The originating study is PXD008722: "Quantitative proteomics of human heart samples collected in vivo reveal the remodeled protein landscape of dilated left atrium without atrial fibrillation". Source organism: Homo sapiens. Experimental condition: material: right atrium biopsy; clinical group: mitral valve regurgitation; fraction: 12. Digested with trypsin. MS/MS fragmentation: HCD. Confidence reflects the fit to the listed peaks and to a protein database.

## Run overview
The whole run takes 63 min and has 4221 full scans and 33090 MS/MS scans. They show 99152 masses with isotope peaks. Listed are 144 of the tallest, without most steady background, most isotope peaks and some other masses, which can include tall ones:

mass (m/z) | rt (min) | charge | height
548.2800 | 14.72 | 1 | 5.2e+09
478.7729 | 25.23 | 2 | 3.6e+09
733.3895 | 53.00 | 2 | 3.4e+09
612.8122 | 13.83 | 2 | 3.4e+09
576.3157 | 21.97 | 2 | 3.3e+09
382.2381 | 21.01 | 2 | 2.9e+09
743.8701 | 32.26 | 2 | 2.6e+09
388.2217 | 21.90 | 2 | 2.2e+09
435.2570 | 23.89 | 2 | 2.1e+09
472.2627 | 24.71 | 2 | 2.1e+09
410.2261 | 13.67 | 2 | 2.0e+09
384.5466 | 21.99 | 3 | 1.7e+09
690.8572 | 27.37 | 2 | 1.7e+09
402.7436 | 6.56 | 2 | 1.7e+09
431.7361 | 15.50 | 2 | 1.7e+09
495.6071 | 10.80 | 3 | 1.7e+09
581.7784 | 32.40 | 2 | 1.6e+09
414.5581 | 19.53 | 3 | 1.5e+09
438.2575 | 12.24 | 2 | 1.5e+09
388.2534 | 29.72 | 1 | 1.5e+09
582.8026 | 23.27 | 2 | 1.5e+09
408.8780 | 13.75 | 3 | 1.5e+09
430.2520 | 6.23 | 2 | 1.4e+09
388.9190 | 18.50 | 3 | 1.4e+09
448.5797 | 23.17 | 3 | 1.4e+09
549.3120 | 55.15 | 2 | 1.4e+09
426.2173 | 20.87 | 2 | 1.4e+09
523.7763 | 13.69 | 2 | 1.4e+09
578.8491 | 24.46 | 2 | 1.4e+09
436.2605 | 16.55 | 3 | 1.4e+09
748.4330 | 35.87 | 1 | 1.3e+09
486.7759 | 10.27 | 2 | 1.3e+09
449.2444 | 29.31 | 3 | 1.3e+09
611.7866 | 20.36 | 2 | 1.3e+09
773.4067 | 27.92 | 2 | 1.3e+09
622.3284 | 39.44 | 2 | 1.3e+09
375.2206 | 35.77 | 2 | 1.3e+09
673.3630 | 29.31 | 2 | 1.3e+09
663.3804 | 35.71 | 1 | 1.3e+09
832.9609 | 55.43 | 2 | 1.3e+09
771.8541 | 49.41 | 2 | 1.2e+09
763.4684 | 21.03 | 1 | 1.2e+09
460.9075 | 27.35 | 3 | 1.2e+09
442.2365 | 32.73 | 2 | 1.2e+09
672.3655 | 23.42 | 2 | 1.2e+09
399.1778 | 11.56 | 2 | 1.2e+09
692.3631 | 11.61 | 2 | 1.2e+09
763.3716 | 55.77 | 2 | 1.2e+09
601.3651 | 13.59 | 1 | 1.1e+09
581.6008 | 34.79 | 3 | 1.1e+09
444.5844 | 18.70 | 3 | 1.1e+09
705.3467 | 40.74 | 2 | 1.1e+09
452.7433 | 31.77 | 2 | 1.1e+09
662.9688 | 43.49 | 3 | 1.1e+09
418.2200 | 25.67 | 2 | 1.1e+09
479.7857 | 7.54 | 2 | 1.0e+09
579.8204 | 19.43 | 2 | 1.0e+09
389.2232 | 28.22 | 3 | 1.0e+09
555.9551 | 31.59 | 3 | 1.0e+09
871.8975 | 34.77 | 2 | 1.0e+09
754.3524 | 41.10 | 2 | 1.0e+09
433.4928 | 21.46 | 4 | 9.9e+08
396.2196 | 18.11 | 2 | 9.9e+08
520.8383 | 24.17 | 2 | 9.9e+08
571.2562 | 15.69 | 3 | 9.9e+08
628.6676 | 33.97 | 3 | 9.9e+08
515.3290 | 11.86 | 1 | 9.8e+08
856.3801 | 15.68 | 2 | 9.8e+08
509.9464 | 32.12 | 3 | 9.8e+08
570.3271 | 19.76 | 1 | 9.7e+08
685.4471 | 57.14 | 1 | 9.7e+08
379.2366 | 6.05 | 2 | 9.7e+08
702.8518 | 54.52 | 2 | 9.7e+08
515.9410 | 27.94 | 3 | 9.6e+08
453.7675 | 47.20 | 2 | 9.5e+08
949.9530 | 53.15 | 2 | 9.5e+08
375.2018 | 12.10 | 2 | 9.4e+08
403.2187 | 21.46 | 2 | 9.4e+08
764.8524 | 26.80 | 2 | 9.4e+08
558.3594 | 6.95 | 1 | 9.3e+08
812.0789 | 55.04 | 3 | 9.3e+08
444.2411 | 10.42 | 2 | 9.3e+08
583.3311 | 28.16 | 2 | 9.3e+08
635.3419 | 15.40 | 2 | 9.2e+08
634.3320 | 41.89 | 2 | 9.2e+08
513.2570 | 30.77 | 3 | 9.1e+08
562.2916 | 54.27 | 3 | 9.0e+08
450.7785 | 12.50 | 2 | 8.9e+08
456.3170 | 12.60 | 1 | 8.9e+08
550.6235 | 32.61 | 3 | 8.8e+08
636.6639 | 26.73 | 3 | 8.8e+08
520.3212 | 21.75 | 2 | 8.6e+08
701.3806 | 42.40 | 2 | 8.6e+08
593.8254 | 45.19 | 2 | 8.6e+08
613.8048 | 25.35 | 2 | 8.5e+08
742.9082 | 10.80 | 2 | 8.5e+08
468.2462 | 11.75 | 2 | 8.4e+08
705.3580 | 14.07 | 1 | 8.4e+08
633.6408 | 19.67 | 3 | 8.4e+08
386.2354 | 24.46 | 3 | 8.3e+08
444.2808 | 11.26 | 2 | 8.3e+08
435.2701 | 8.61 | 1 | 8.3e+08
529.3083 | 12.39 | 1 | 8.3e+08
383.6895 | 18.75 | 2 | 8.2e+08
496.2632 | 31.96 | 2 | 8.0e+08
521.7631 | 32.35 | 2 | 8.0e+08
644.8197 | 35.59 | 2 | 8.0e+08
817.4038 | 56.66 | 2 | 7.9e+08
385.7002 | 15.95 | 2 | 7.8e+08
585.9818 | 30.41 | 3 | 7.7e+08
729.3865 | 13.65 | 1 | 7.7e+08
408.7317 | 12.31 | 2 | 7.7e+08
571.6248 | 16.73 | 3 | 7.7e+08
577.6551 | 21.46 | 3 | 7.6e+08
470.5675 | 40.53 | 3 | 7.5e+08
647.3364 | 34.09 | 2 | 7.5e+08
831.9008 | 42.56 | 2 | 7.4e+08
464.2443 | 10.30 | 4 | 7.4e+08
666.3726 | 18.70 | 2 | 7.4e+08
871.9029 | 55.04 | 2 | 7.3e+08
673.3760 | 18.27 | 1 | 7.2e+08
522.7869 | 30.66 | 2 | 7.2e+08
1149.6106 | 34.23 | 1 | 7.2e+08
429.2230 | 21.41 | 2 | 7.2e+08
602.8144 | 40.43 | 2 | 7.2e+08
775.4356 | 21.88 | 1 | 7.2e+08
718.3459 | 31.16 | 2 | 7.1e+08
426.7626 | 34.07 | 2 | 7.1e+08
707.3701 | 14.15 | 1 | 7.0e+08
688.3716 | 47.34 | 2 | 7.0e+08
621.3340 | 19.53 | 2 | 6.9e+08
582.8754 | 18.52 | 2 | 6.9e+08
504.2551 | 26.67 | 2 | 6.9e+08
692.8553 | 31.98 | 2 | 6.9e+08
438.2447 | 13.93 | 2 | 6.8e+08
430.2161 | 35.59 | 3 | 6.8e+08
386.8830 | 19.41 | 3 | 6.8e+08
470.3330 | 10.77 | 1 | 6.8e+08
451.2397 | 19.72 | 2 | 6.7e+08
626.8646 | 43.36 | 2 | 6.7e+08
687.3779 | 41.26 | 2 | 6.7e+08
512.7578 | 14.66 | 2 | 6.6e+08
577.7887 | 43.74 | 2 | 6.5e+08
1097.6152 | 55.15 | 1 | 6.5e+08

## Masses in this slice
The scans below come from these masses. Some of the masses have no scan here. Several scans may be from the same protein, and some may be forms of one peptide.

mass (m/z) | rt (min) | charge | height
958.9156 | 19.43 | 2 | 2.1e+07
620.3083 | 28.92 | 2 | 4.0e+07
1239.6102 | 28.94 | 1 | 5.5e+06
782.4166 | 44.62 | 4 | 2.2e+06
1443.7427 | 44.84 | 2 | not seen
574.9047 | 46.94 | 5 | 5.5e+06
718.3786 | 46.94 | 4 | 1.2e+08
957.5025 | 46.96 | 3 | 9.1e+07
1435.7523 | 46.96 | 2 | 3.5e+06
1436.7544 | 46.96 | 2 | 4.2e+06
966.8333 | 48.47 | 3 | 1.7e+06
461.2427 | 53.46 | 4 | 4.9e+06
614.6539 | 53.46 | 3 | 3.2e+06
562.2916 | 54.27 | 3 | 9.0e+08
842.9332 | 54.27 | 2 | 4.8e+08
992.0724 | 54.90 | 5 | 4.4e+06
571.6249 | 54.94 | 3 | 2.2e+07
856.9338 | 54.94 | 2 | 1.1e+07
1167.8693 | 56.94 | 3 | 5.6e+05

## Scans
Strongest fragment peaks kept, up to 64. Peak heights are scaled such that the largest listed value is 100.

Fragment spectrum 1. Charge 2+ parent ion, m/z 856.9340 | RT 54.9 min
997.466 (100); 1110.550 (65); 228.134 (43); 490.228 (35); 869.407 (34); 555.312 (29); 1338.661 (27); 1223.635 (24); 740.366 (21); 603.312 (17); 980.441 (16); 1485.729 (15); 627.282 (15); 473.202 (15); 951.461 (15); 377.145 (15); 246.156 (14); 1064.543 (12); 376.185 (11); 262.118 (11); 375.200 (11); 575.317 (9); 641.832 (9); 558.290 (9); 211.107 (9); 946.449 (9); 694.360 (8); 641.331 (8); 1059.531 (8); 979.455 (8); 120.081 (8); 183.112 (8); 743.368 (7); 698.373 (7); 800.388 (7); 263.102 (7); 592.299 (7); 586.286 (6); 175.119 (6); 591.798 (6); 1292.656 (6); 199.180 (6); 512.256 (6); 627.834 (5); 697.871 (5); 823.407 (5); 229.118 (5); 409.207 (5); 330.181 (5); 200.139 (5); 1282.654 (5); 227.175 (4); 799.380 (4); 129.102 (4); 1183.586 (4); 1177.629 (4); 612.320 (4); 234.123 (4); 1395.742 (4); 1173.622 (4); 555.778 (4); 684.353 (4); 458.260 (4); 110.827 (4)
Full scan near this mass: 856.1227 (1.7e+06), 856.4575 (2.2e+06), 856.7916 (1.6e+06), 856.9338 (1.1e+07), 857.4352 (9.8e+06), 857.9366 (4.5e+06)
Peptide: LNFDLIQELS(+27.99)HEAR [probable, 90%]
From: Myosin-binding protein C, cardiac-type (MYBPC3, Q14896)
Peak annotations: 120.081 is imm. F | 175.119 is y1 | 199.180 is int(LI-CO) | 200.139 is a2 | 211.107 is b2-NH3 | 227.175 is int(LI) | 228.134 is b2 | 229.118 is int(DL) | 234.123 is int(NF-CO) | 246.156 is y2 | 262.118 is int(NF) | 263.102 is int(FD) | 375.200 is b3 | 376.185 is int(FDL) | 377.145 is int(NFD) | 473.202 is b4-NH3 | 490.228 is b4 | 512.256 is y4 | 555.778 is y9^2+ | 575.317 is a5 | 586.286 is b5-NH3 | 603.312 is b5 | 612.320 is y10^2+ | 627.282 is y5 | 740.366 is y6 | 743.368 is y12^2+ | 800.388 is y13^2+ | 869.407 is y7 | 979.455 is y8-H2O | 980.441 is y8-NH3 | 997.466 is y8 | 1110.550 is y9 | 1183.586 is b10-H2O | 1223.635 is y10 | 1338.661 is b11 | 1485.729 is y12

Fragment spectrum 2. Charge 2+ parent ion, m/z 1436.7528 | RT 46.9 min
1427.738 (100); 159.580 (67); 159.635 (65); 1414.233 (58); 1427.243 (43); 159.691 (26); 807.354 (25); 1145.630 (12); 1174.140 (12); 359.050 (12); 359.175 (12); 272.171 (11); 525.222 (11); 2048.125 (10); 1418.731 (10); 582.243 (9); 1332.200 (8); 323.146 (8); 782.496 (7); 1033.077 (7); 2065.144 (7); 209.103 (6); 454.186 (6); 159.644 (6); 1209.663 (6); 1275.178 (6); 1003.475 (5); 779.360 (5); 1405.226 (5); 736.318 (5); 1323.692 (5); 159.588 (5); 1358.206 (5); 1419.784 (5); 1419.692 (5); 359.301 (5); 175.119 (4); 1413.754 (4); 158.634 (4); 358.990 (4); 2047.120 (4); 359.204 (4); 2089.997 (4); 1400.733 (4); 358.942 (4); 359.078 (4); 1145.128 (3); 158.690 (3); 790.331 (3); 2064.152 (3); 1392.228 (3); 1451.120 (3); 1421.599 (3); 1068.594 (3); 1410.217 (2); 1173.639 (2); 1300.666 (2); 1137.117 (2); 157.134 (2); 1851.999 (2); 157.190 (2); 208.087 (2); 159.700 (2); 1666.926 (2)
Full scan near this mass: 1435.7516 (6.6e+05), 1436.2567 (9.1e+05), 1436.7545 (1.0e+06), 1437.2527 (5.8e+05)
Peptide: AHNMAGPGAPVTTTEPVTVQ(+0.98)EILQRPR at M+1 [probable, 85%] / anything else [unlikely, 15%]
From: Myosin-binding protein C, cardiac-type (MYBPC3, Q14896)
Peak annotations: 175.119 is y1 | 209.103 is b2 | 272.171 is y2 | 323.146 is b3 | 454.186 is b4 | 525.222 is b5 | 582.243 is b6 | 736.318 is b8 | 779.360 is a9 | 782.496 is y6 | 790.331 is b9-NH3 | 807.354 is b9 | 1003.475 is b11 | 1033.077 is y18^2+ | 1068.594 is y19^2+ | 1137.117 is y21-NH3^2+ | 1145.630 is y21^2+ | 1174.140 is y22^2+ | 1209.663 is y23^2+ | 1275.178 is y24^2+ | 1300.666 is b25^2+ | 1323.692 is y25-NH3^2+ | 1332.200 is y25^2+ | 1392.228 is y26-NH3^2+ | 1400.733 is y26^2+ | 1419.784 is y12-NH3 | 1427.243 is precursor-H2O^2+ | 1427.738 is precursor-NH3^2+ | 1666.926 is y14 | 1851.999 is y16-NH3 | 2047.120 is y18-H2O | 2048.125 is y18-NH3 | 2065.144 is y18 | 2089.997 is b21

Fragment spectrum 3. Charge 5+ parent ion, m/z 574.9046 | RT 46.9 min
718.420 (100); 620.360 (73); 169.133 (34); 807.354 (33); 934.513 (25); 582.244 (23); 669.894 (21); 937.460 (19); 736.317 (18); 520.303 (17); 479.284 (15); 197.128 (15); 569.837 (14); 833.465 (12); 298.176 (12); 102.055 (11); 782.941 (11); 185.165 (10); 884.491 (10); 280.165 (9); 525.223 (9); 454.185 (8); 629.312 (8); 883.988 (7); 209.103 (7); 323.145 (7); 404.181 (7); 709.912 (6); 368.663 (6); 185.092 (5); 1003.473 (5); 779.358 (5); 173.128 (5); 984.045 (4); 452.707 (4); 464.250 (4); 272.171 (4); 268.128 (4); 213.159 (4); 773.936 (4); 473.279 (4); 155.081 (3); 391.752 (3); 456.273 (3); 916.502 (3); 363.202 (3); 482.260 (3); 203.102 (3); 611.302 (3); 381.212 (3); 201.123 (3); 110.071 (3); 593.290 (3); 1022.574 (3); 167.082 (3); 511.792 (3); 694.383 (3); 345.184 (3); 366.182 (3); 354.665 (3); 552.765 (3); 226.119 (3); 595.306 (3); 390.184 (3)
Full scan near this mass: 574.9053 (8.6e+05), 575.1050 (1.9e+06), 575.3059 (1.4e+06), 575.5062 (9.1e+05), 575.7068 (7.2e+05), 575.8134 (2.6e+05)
Peptide: AHNMAGPGAPVTTTEPVTVQEILQRPR [confident, 99%]
From: Myosin-binding protein C, cardiac-type (MYBPC3, Q14896)
Peak annotations: 102.055 is imm. E | 110.071 is imm. H | 155.081 is int(GP) | 169.133 is int(PV-CO) | 173.128 is int(VT-CO) | 185.092 is int(TT-H2O) | 197.128 is int(PV) | 201.123 is int(VT) | 203.102 is int(TT) | 209.103 is b2 | 226.119 is int(AGP) | 272.171 is y2 | 280.165 is int(PVT-H2O) | 298.176 is int(PVT) | 323.145 is b3 | 368.663 is b8^2+ | 391.752 is y6^2+ | 404.181 is b9^2+ | 452.707 is b10^2+ | 454.185 is b4 | 456.273 is y7^2+ | 479.284 is y12^3+ | 511.792 is y8-NH3^2+ | 520.303 is y8^2+ | 525.223 is b5 | 552.765 is b12^2+ | 569.837 is y9^2+ | 582.244 is b6 | 620.360 is y10^2+ | 629.312 is int(PVTTTE) | 669.894 is y11^2+ | 709.912 is y12-NH3^2+ | 718.420 is y12^2+ | 736.317 is b8 | 773.936 is y13-H2O^2+ | 779.358 is a9 | 782.941 is y13^2+ | 807.354 is b9 | 833.465 is y14^2+ | 883.988 is y15^2+ | 884.491 is y15^2+ iso1 | 934.513 is y16^2+ | 984.045 is y17^2+ | 1003.473 is b11 | 1022.574 is y8-NH3

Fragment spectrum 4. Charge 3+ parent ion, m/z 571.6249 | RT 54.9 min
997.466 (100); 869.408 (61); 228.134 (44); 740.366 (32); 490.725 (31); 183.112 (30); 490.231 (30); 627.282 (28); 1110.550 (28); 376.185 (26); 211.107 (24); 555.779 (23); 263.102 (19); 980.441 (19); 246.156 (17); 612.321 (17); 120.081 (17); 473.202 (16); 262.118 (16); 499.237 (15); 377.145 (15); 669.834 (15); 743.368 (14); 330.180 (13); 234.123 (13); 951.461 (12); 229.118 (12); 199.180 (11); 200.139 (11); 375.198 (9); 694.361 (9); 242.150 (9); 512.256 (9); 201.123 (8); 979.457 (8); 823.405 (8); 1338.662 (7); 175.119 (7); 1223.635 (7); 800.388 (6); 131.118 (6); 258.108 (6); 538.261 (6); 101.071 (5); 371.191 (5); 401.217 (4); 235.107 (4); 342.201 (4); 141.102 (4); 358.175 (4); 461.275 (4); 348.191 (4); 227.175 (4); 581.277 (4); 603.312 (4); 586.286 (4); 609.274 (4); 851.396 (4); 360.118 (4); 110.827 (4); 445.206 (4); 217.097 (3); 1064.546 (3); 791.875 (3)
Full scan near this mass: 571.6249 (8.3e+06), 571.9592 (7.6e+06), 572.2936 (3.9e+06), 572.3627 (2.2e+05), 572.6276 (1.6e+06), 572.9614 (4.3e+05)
Same neutral mass as scan 1, at another charge and at about the same time. Shared peaks include that scan's y7, y8, y9, y9^2+, y10, y10^2+, y12^2+ and y13^2+.
Peptide: LNFDLIQELS(+27.99)HEAR [probable, 90%]
From: Myosin-binding protein C, cardiac-type (MYBPC3, Q14896)
Peak annotations: 101.071 is imm. Q | 120.081 is imm. F | 175.119 is y1 | 199.180 is int(LI-CO) | 200.139 is a2 | 201.123 is int(DL-CO) | 211.107 is b2-NH3 | 227.175 is int(LI) | 228.134 is b2 | 229.118 is int(DL) | 234.123 is int(NF-CO) | 235.107 is int(FD-CO) | 242.150 is int(IQ) | 246.156 is y2 | 258.108 is int(QE) | 262.118 is int(NF) | 263.102 is int(FD) | 342.201 is int(DLI) | 358.175 is b3-NH3 | 371.191 is int(IQE) | 375.198 is b3 | 376.185 is int(FDL) | 377.145 is int(NFD) | 473.202 is b4-NH3 | 490.231 is b4 | 490.725 is y8-NH3^2+ | 499.237 is y8^2+ | 512.256 is y4 | 555.779 is y9^2+ | 586.286 is b5-NH3 | 603.312 is b5 | 609.274 is y5-H2O | 612.321 is y10^2+ | 627.282 is y5 | 669.834 is b11^2+ | 740.366 is y6 | 743.368 is y12^2+ | 791.875 is y13-NH3^2+ | 800.388 is y13^2+ | 851.396 is y7-H2O | 869.408 is y7 | 979.457 is y8-H2O | 980.441 is y8-NH3 | 997.466 is y8 | 1110.550 is y9 | 1223.635 is y10 | 1338.662 is b11

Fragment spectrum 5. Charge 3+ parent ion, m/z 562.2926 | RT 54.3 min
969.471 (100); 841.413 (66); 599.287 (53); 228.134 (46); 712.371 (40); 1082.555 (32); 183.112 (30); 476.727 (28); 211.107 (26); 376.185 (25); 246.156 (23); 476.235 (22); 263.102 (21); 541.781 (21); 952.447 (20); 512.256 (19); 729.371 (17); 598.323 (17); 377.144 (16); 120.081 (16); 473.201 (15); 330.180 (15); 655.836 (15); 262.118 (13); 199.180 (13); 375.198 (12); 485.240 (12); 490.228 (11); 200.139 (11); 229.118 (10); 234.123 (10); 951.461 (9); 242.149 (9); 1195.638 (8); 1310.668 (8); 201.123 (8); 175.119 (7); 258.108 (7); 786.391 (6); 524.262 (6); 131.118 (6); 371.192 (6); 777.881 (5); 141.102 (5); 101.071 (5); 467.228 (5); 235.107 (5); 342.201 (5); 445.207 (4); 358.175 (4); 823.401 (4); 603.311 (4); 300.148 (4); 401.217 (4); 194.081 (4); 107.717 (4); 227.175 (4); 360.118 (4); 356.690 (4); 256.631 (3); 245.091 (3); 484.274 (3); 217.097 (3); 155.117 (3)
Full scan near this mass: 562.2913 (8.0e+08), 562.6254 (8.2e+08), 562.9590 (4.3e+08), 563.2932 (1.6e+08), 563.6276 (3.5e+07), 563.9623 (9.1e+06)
Against scan 4, the neutral mass is about 28.00 Da lighter. The peaks in common include scan 4's b2, b3, b4, b5, y1, y2 and y4. Shifted by that mass, divided by the ion's charge: scan 4's b11 to 1310.668, b11^2+ to 655.836, y5 to 599.287, y6 to 712.371, y7 to 841.413.
Peptide: LNFDLIQELSHEAR [confident, 99%]
From: Myosin-binding protein C, cardiac-type (MYBPC3, Q14896)
Peak annotations: 101.071 is imm. Q | 120.081 is imm. F | 175.119 is y1 | 183.112 is int(LS-H2O) | 199.180 is int(LI-CO) | 200.139 is a2 | 201.123 is int(LS) | 211.107 is b2-NH3 | 227.175 is int(LI) | 228.134 is b2 | 229.118 is int(DL) | 234.123 is int(NF-CO) | 235.107 is int(FD-CO) | 242.149 is int(IQ) | 246.156 is y2 | 256.631 is y4^2+ | 258.108 is int(QE) | 262.118 is int(NF) | 263.102 is int(FD) | 300.148 is y5^2+ | 342.201 is int(DLI) | 356.690 is y6^2+ | 358.175 is b3-NH3 | 371.192 is int(IQE) | 375.198 is b3 | 376.185 is int(FDL) | 377.144 is int(NFD) | 473.201 is b4-NH3 | 476.235 is y8-H2O^2+ | 476.727 is y8-NH3^2+ | 484.274 is int(LIQE) | 485.240 is y8^2+ | 490.228 is b4 | 512.256 is y4 | 541.781 is y9^2+ | 598.323 is y10^2+ | 599.287 is y5 | 603.311 is b5 | 655.836 is b11^2+ | 712.371 is y6 | 729.371 is y12^2+ | 777.881 is y13-NH3^2+ | 786.391 is y13^2+ | 823.401 is y7-H2O | 841.413 is y7 | 951.461 is y8-H2O | 952.447 is y8-NH3 | 969.471 is y8 | 1082.555 is y9 | 1195.638 is y10 | 1310.668 is b11

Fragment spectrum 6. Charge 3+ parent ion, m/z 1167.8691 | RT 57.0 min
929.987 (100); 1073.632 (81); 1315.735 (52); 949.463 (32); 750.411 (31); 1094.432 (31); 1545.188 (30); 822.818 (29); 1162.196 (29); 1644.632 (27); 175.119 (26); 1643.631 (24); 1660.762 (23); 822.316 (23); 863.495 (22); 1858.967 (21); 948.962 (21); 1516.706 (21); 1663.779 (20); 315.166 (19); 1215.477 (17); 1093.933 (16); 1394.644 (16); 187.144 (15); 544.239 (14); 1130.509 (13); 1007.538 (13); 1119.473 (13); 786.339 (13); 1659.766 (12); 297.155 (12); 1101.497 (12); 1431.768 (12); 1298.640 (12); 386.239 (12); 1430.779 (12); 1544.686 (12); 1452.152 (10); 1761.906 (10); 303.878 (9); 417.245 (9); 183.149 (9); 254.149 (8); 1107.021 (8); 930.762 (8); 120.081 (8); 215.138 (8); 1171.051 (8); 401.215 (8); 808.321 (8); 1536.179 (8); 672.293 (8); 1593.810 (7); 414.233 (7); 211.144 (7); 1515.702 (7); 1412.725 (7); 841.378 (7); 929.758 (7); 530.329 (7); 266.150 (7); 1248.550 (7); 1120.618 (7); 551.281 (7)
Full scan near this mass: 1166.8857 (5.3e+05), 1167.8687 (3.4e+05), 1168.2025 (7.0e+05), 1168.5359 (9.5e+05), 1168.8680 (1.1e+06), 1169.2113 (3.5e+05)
Peptide: ISNVGEDSC(+57.02)TVQWEPPAYDGGQPILGYILER, carrying a calcium ion in place of two protons (+37.947 Da) at an undetermined site [possible, 40%] / anything else [possible, 60%]
From: Myosin-binding protein C, cardiac-type (MYBPC3, Q14896), if the peptide is right
Peak annotations: 175.119 is y1 | 183.149 is int(PI-CO) | 211.144 is int(PI) | 266.150 is int(PPA) | 297.155 is b3-H2O | 315.166 is b3 | 386.239 is a4 | 414.233 is b4 | 417.245 is y3 | 530.329 is y4 | 544.239 is int(PPAYD) | 750.411 is y6 | 863.495 is y7 | 929.987 is y17^2+ | 1073.632 is y9 | 1162.196 is precursor-NH3^3+ | 1315.735 is y12 | 1536.179 is y27-NH3^2+ | 1544.686 is y27^2+ | 1545.188 is y27^2+ iso1 | 1593.810 is y14 | 1643.631 is b14 | 1644.632 is b14 iso1 | 1761.906 is y16 | 1858.967 is y17

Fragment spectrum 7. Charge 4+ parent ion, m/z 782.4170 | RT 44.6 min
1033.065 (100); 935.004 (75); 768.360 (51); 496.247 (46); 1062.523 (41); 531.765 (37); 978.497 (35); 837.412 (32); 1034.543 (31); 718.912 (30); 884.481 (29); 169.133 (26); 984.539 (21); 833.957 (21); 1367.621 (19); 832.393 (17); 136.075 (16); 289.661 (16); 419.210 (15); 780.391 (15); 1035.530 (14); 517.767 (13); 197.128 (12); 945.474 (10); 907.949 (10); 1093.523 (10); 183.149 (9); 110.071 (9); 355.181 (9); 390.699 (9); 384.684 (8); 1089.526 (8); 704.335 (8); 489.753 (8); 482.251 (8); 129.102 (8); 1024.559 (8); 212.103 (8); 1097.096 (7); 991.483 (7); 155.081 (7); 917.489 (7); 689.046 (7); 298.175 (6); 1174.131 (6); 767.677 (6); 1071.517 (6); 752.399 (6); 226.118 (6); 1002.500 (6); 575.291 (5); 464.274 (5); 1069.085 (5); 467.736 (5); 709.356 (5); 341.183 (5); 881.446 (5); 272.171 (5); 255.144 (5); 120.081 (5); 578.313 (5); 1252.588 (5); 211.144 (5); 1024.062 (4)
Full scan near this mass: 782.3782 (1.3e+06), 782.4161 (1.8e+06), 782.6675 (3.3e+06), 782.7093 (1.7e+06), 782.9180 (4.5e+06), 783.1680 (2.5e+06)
Peptide: VRAHNMAGPGAPVTTTEPVTVQ(+0.98)EILQRPR [possible, 45%] / VRAHNMAGPGAPVTTTEPVTVQEILQ(+0.98)RPR [possible, 45%]
The site of the modification is ambiguous.
From: Myosin-binding protein C, cardiac-type (MYBPC3, Q14896)
Peak annotations for the first candidate: 110.071 is imm. H | 120.081 is b2-NH3^2+ | 155.081 is int(GP) | 169.133 is int(PV-CO) | 197.128 is int(PV) | 212.103 is int(GPG) | 226.118 is int(AGP) | 255.144 is y2-NH3 | 272.171 is y2 | 289.661 is b5^2+ | 298.175 is int(PVT) | 355.181 is b6^2+ | 390.699 is b7^2+ | 419.210 is b8^2+ | 464.274 is b4 | 467.736 is b9^2+ | 496.247 is b10^2+ | 531.765 is b11^2+ | 578.313 is b5 | 689.046 is y18^3+ | 709.356 is b6 | 718.912 is y12^2+ | 752.399 is a7 | 780.391 is b7 | 833.957 is y14^2+ | 837.412 is b8 | 884.481 is y15^2+ | 935.004 is y16^2+ | 984.539 is y17^2+ | 991.483 is b10 | 1024.062 is y18-H2O^2+ | 1024.559 is y18-NH3^2+ | 1033.065 is y18^2+ | 1035.530 is b21-NH3^2+ | 1062.523 is b11 | 1097.096 is y20^2+ | 1174.131 is y22^2+

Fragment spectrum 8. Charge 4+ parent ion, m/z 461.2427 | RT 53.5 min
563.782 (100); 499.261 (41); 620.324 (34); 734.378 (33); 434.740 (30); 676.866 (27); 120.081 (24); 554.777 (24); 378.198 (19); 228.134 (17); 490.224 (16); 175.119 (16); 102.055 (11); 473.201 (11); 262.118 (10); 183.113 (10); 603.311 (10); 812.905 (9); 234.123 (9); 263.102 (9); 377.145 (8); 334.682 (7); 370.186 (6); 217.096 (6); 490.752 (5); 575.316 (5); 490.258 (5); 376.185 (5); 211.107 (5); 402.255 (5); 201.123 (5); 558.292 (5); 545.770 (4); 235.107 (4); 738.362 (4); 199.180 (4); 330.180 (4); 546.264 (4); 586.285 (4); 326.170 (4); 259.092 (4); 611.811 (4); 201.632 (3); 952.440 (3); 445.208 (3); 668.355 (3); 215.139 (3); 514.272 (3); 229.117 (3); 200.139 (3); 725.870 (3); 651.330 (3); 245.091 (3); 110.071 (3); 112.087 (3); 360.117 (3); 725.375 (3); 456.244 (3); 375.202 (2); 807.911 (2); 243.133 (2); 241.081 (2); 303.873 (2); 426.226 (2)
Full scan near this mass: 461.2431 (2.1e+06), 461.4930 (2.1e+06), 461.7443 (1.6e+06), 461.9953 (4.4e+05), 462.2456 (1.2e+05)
Relative to scan 5, the neutral mass is about 157.09 Da heavier. Recurring here: that scan's b2, b3, b4, b5 and y1. Shifted by that mass, divided by the ion's charge: that scan's y8^2+ to 563.782 (y9^2+ here), y9^2+ to 620.324 (y10^2+ here), y10^2+ to 676.866 (y11^2+ here), y12^2+ to 807.911 (y13^2+ here).
Peptide: LNFDLIQ(+0.98)ELSHEARR [confident, 99%]
From: Myosin-binding protein C, cardiac-type (MYBPC3, Q14896)
Peak annotations: 102.055 is imm. E | 110.071 is imm. H | 112.087 is imm. R-NH3 | 120.081 is imm. F | 175.119 is y1 | 183.113 is int(LS-H2O) | 200.139 is a2 | 201.123 is int(LS) | 201.632 is y3^2+ | 211.107 is b2-NH3 | 215.139 is int(IQ(+0.98)-CO) | 228.134 is b2 | 229.117 is int(DL) | 234.123 is int(NF-CO) | 235.107 is int(FD-CO) | 241.081 is int(Q(+0.98)E-H2O) | 243.133 is int(IQ(+0.98)) | 259.092 is int(Q(+0.98)E) | 262.118 is int(NF) | 263.102 is int(FD) | 326.170 is y5-NH3^2+ | 334.682 is y5^2+ | 375.202 is b3 | 376.185 is int(FDL) | 377.145 is int(NFD) | 378.198 is y6^2+ | 402.255 is y3 | 426.226 is y7-NH3^2+ | 434.740 is y7^2+ | 473.201 is b4-NH3 | 490.224 is b4 | 490.258 is y8-H2O^2+ | 490.752 is y8-NH3^2+ | 499.261 is y8^2+ | 514.272 is y4-NH3 | 554.777 is y9-H2O^2+ | 563.782 is y9^2+ | 575.316 is a5 | 586.285 is b5-NH3 | 603.311 is b5 | 611.811 is y10-NH3^2+ | 620.324 is y10^2+ | 651.330 is y5-NH3 | 668.355 is y5 | 676.866 is y11^2+ | 725.375 is y12-H2O^2+ | 725.870 is y12-NH3^2+ | 734.378 is y12^2+ | 738.362 is y6-NH3 | 807.911 is y13^2+

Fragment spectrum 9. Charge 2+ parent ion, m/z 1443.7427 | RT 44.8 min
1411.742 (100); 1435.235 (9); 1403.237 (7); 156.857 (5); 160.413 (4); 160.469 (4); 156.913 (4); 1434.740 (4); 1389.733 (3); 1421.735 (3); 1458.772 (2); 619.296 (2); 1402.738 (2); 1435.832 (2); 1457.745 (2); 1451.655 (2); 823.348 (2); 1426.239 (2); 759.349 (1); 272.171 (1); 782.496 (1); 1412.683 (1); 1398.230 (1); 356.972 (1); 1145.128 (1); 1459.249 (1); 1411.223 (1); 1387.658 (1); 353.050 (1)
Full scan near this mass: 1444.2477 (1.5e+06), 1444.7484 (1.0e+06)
Peptide: AHNM(+15.99)AGPGAPVTTTEPVTVQEILQRPR [possible, 60%] / anything else [possible, 40%]
From: Myosin-binding protein C, cardiac-type (MYBPC3, Q14896), if the peptide is right
Peak annotations: 272.171 is y2 | 759.349 is b9-CH4SO | 782.496 is y6 | 823.348 is b9 | 1145.128 is y21^2+ | 1387.658 is b15-CH4SO | 1411.742 is precursor-CH4SO^2+ | 1434.740 is precursor-H2O^2+ | 1435.235 is precursor-NH3^2+ | 1435.832 is y12 | 1451.655 is b15

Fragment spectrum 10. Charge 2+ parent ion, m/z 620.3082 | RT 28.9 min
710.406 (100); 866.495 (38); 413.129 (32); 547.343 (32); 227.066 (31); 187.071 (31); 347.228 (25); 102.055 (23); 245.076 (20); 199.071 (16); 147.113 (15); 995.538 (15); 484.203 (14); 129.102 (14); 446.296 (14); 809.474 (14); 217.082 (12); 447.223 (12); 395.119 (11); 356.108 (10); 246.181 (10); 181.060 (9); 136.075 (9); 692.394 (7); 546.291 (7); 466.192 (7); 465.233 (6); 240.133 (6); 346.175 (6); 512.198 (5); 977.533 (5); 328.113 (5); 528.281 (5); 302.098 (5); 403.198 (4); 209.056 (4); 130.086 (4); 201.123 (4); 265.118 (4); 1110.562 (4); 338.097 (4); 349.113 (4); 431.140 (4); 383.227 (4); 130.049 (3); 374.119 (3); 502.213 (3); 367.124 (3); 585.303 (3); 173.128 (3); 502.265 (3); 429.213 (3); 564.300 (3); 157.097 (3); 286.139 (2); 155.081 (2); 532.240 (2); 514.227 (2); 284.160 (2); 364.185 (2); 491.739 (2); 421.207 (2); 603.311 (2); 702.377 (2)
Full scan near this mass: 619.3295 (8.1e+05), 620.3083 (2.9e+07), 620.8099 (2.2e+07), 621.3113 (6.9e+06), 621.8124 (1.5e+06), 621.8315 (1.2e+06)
Peptide: EDEGVYTVTVK [confident, 99%]
From: Myosin-binding protein C, cardiac-type (MYBPC3, Q14896)
Peak annotations: 102.055 is a1 | 129.102 is y1-H2O | 130.086 is y1-NH3 | 136.075 is imm. Y | 147.113 is y1 | 157.097 is int(GV) | 173.128 is int(TV-CO) | 187.071 is int(EG) | 201.123 is int(TV) | 217.082 is a2 | 227.066 is b2-H2O | 245.076 is b2 | 246.181 is y2 | 265.118 is int(YT) | 286.139 is int(EGV) | 302.098 is int(DEG) | 346.175 is int(VYT-H2O) | 347.228 is y3 | 356.108 is b3-H2O | 364.185 is int(VYT) | 374.119 is b3 | 413.129 is b4-H2O | 421.207 is int(GVYT) | 431.140 is b4 | 446.296 is y4 | 465.233 is int(YTVT) | 512.198 is b5-H2O | 547.343 is y5 | 692.394 is y6-H2O | 710.406 is y6 | 809.474 is y7 | 866.495 is y8 | 977.533 is y9-H2O | 995.538 is y9 | 1110.562 is y10

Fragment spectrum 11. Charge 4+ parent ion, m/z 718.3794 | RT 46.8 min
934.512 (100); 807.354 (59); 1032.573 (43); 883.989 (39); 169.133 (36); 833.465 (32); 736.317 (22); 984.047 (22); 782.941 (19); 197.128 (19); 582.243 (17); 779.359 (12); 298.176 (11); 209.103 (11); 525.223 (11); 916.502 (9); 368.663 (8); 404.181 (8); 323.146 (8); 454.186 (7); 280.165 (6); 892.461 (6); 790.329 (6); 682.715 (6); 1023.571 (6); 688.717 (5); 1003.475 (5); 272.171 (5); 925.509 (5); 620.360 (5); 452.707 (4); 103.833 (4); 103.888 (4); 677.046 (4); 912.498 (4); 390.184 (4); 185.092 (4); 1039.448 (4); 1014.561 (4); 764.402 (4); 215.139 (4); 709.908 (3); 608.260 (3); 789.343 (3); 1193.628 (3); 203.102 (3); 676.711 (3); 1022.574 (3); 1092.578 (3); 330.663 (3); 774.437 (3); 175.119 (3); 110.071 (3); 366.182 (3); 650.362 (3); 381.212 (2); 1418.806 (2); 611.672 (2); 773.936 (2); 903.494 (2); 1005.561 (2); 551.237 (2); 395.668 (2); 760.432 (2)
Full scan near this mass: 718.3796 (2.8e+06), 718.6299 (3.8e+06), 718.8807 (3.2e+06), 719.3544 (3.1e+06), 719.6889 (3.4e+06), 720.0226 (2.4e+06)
The same neutral mass as scan 3, at another charge and at about the same time. Shared peaks include that scan's b11, y2, y10^2+, y13^2+, y14^2+, y15^2+, y16^2+ and y17^2+.
Peptide: AHNMAGPGAPVTTTEPVTVQEILQRPR [confident, 99%]
From: Myosin-binding protein C, cardiac-type (MYBPC3, Q14896)
Peak annotations: 110.071 is imm. H | 169.133 is int(PV-CO) | 175.119 is y1 | 185.092 is int(TT-H2O) | 197.128 is int(PV) | 203.102 is int(TT) | 209.103 is b2 | 272.171 is y2 | 280.165 is int(PVT-H2O) | 298.176 is int(PVT) | 323.146 is b3 | 368.663 is b8^2+ | 395.668 is b9-NH3^2+ | 404.181 is b9^2+ | 452.707 is b10^2+ | 454.186 is b4 | 525.223 is b5 | 582.243 is b6 | 620.360 is y10^2+ | 688.717 is y18^3+ | 709.908 is y12-NH3^2+ | 736.317 is b8 | 773.936 is y13-H2O^2+ | 774.437 is y13-H2O^2+ iso1 | 779.359 is a9 | 782.941 is y13^2+ | 789.343 is b9-H2O | 790.329 is b9-NH3 | 807.354 is b9 | 833.465 is y14^2+ | 883.989 is y15^2+ | 925.509 is y16-H2O^2+ | 934.512 is y16^2+ | 984.047 is y17^2+ | 1003.475 is b11 | 1022.574 is y8-NH3 | 1023.571 is y18-H2O^2+ | 1032.573 is y18^2+ | 1418.806 is y12-NH3

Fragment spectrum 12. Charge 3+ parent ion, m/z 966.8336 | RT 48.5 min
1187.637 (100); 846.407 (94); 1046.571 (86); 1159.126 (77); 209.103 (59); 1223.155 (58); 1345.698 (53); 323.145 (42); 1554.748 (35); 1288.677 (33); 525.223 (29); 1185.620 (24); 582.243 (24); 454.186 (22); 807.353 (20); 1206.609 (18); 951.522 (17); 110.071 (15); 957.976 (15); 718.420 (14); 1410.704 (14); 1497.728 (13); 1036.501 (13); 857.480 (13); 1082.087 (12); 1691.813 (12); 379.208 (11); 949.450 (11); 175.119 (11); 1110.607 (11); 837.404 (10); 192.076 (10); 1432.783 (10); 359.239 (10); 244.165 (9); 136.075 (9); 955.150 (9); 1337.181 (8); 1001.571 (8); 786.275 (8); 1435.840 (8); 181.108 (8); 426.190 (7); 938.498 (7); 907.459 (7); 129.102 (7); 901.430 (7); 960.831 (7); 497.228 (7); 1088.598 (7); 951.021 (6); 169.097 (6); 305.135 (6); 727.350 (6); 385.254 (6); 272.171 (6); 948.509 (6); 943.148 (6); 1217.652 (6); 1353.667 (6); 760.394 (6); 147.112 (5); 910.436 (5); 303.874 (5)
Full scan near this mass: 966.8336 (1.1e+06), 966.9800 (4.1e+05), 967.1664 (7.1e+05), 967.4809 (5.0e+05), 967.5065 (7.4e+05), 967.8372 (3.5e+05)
Peptide: AHNMAGPGAPVTTT(+27.99)EPVTVQEILQRPR [unlikely, 15%] / AHNMAGPGAPVT(+27.99)TTEPVTVQEILQRPR [unlikely, 15%] / AHNMAGPGAPVTT(+27.99)TEPVTVQEILQRPR [unlikely, 15%] / anything else [possible, 55%]
The site of the modification is ambiguous.
From: Myosin-binding protein C, cardiac-type (MYBPC3, Q14896), if the peptide is right
Peak annotations for the first candidate: 110.071 is imm. H | 169.097 is int(AP) | 175.119 is y1 | 181.108 is a2 | 209.103 is b2 | 272.171 is y2 | 305.135 is b3-H2O | 323.145 is b3 | 426.190 is a4 | 454.186 is b4 | 497.228 is a5 | 525.223 is b5 | 582.243 is b6 | 718.420 is y12^2+ | 807.353 is b9 | 943.148 is y26^3+ | 948.509 is y16^2+ | 960.831 is precursor-H2O^3+ | 1046.571 is y18^2+ | 1082.087 is y19^2+ | 1110.607 is y20^2+ | 1159.126 is y21^2+ | 1187.637 is y22^2+ | 1223.155 is y23^2+ | 1288.677 is y24^2+ | 1337.181 is y25-NH3^2+ | 1345.698 is y25^2+ | 1435.840 is y12

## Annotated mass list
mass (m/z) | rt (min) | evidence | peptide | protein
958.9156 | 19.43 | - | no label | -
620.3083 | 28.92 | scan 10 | EDEGVYTVTVK | MYBPC3
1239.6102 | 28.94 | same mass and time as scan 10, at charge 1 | EDEGVYTVTVK | MYBPC3
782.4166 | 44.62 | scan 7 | VRAHNMAGPGAPVTTTEPVTVQ(+0.98)EILQRPR (site uncertain) | MYBPC3
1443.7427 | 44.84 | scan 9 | AHNM(+15.99)AGPGAPVTTTEPVTVQEILQRPR (uncertain) | MYBPC3, if the peptide is right
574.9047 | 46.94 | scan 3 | AHNMAGPGAPVTTTEPVTVQEILQRPR | MYBPC3
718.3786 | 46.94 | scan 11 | AHNMAGPGAPVTTTEPVTVQEILQRPR | MYBPC3
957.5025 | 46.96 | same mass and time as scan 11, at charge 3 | AHNMAGPGAPVTTTEPVTVQEILQRPR | MYBPC3
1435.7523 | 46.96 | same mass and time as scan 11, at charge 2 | AHNMAGPGAPVTTTEPVTVQEILQRPR | MYBPC3
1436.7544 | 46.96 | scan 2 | AHNMAGPGAPVTTTEPVTVQ(+0.98)EILQRPR at M+1 | MYBPC3
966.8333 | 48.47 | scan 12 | AHNMAGPGAPVTTT(+27.99)EPVTVQEILQRPR (only a guess) | MYBPC3, if the peptide is right
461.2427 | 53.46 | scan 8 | LNFDLIQ(+0.98)ELSHEARR | MYBPC3
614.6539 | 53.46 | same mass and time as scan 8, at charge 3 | LNFDLIQ(+0.98)ELSHEARR | MYBPC3
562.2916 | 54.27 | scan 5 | LNFDLIQELSHEAR | MYBPC3
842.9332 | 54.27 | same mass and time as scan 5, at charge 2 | LNFDLIQELSHEAR | MYBPC3
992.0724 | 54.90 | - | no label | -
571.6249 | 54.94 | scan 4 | LNFDLIQELS(+27.99)HEAR | MYBPC3
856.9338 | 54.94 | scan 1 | LNFDLIQELS(+27.99)HEAR | MYBPC3
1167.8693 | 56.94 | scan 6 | ISNVGEDSC(+57.02)TVQWEPPAYDGGQPILGYILER with a calcium ion in place of two protons (+37.947 Da); the site is not settled (only a guess) | MYBPC3, if the peptide is right

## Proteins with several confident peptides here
- Scans 1, 2, 3, 4, 5, 7, 8, 10 and 11: 5 peptides of Myosin-binding protein C, cardiac-type (MYBPC3, Q14896). These scans cover residues 744-754, 821-835 and 944-972 of its 1274 residues. Scans 6, 9 and 12 may belong here too.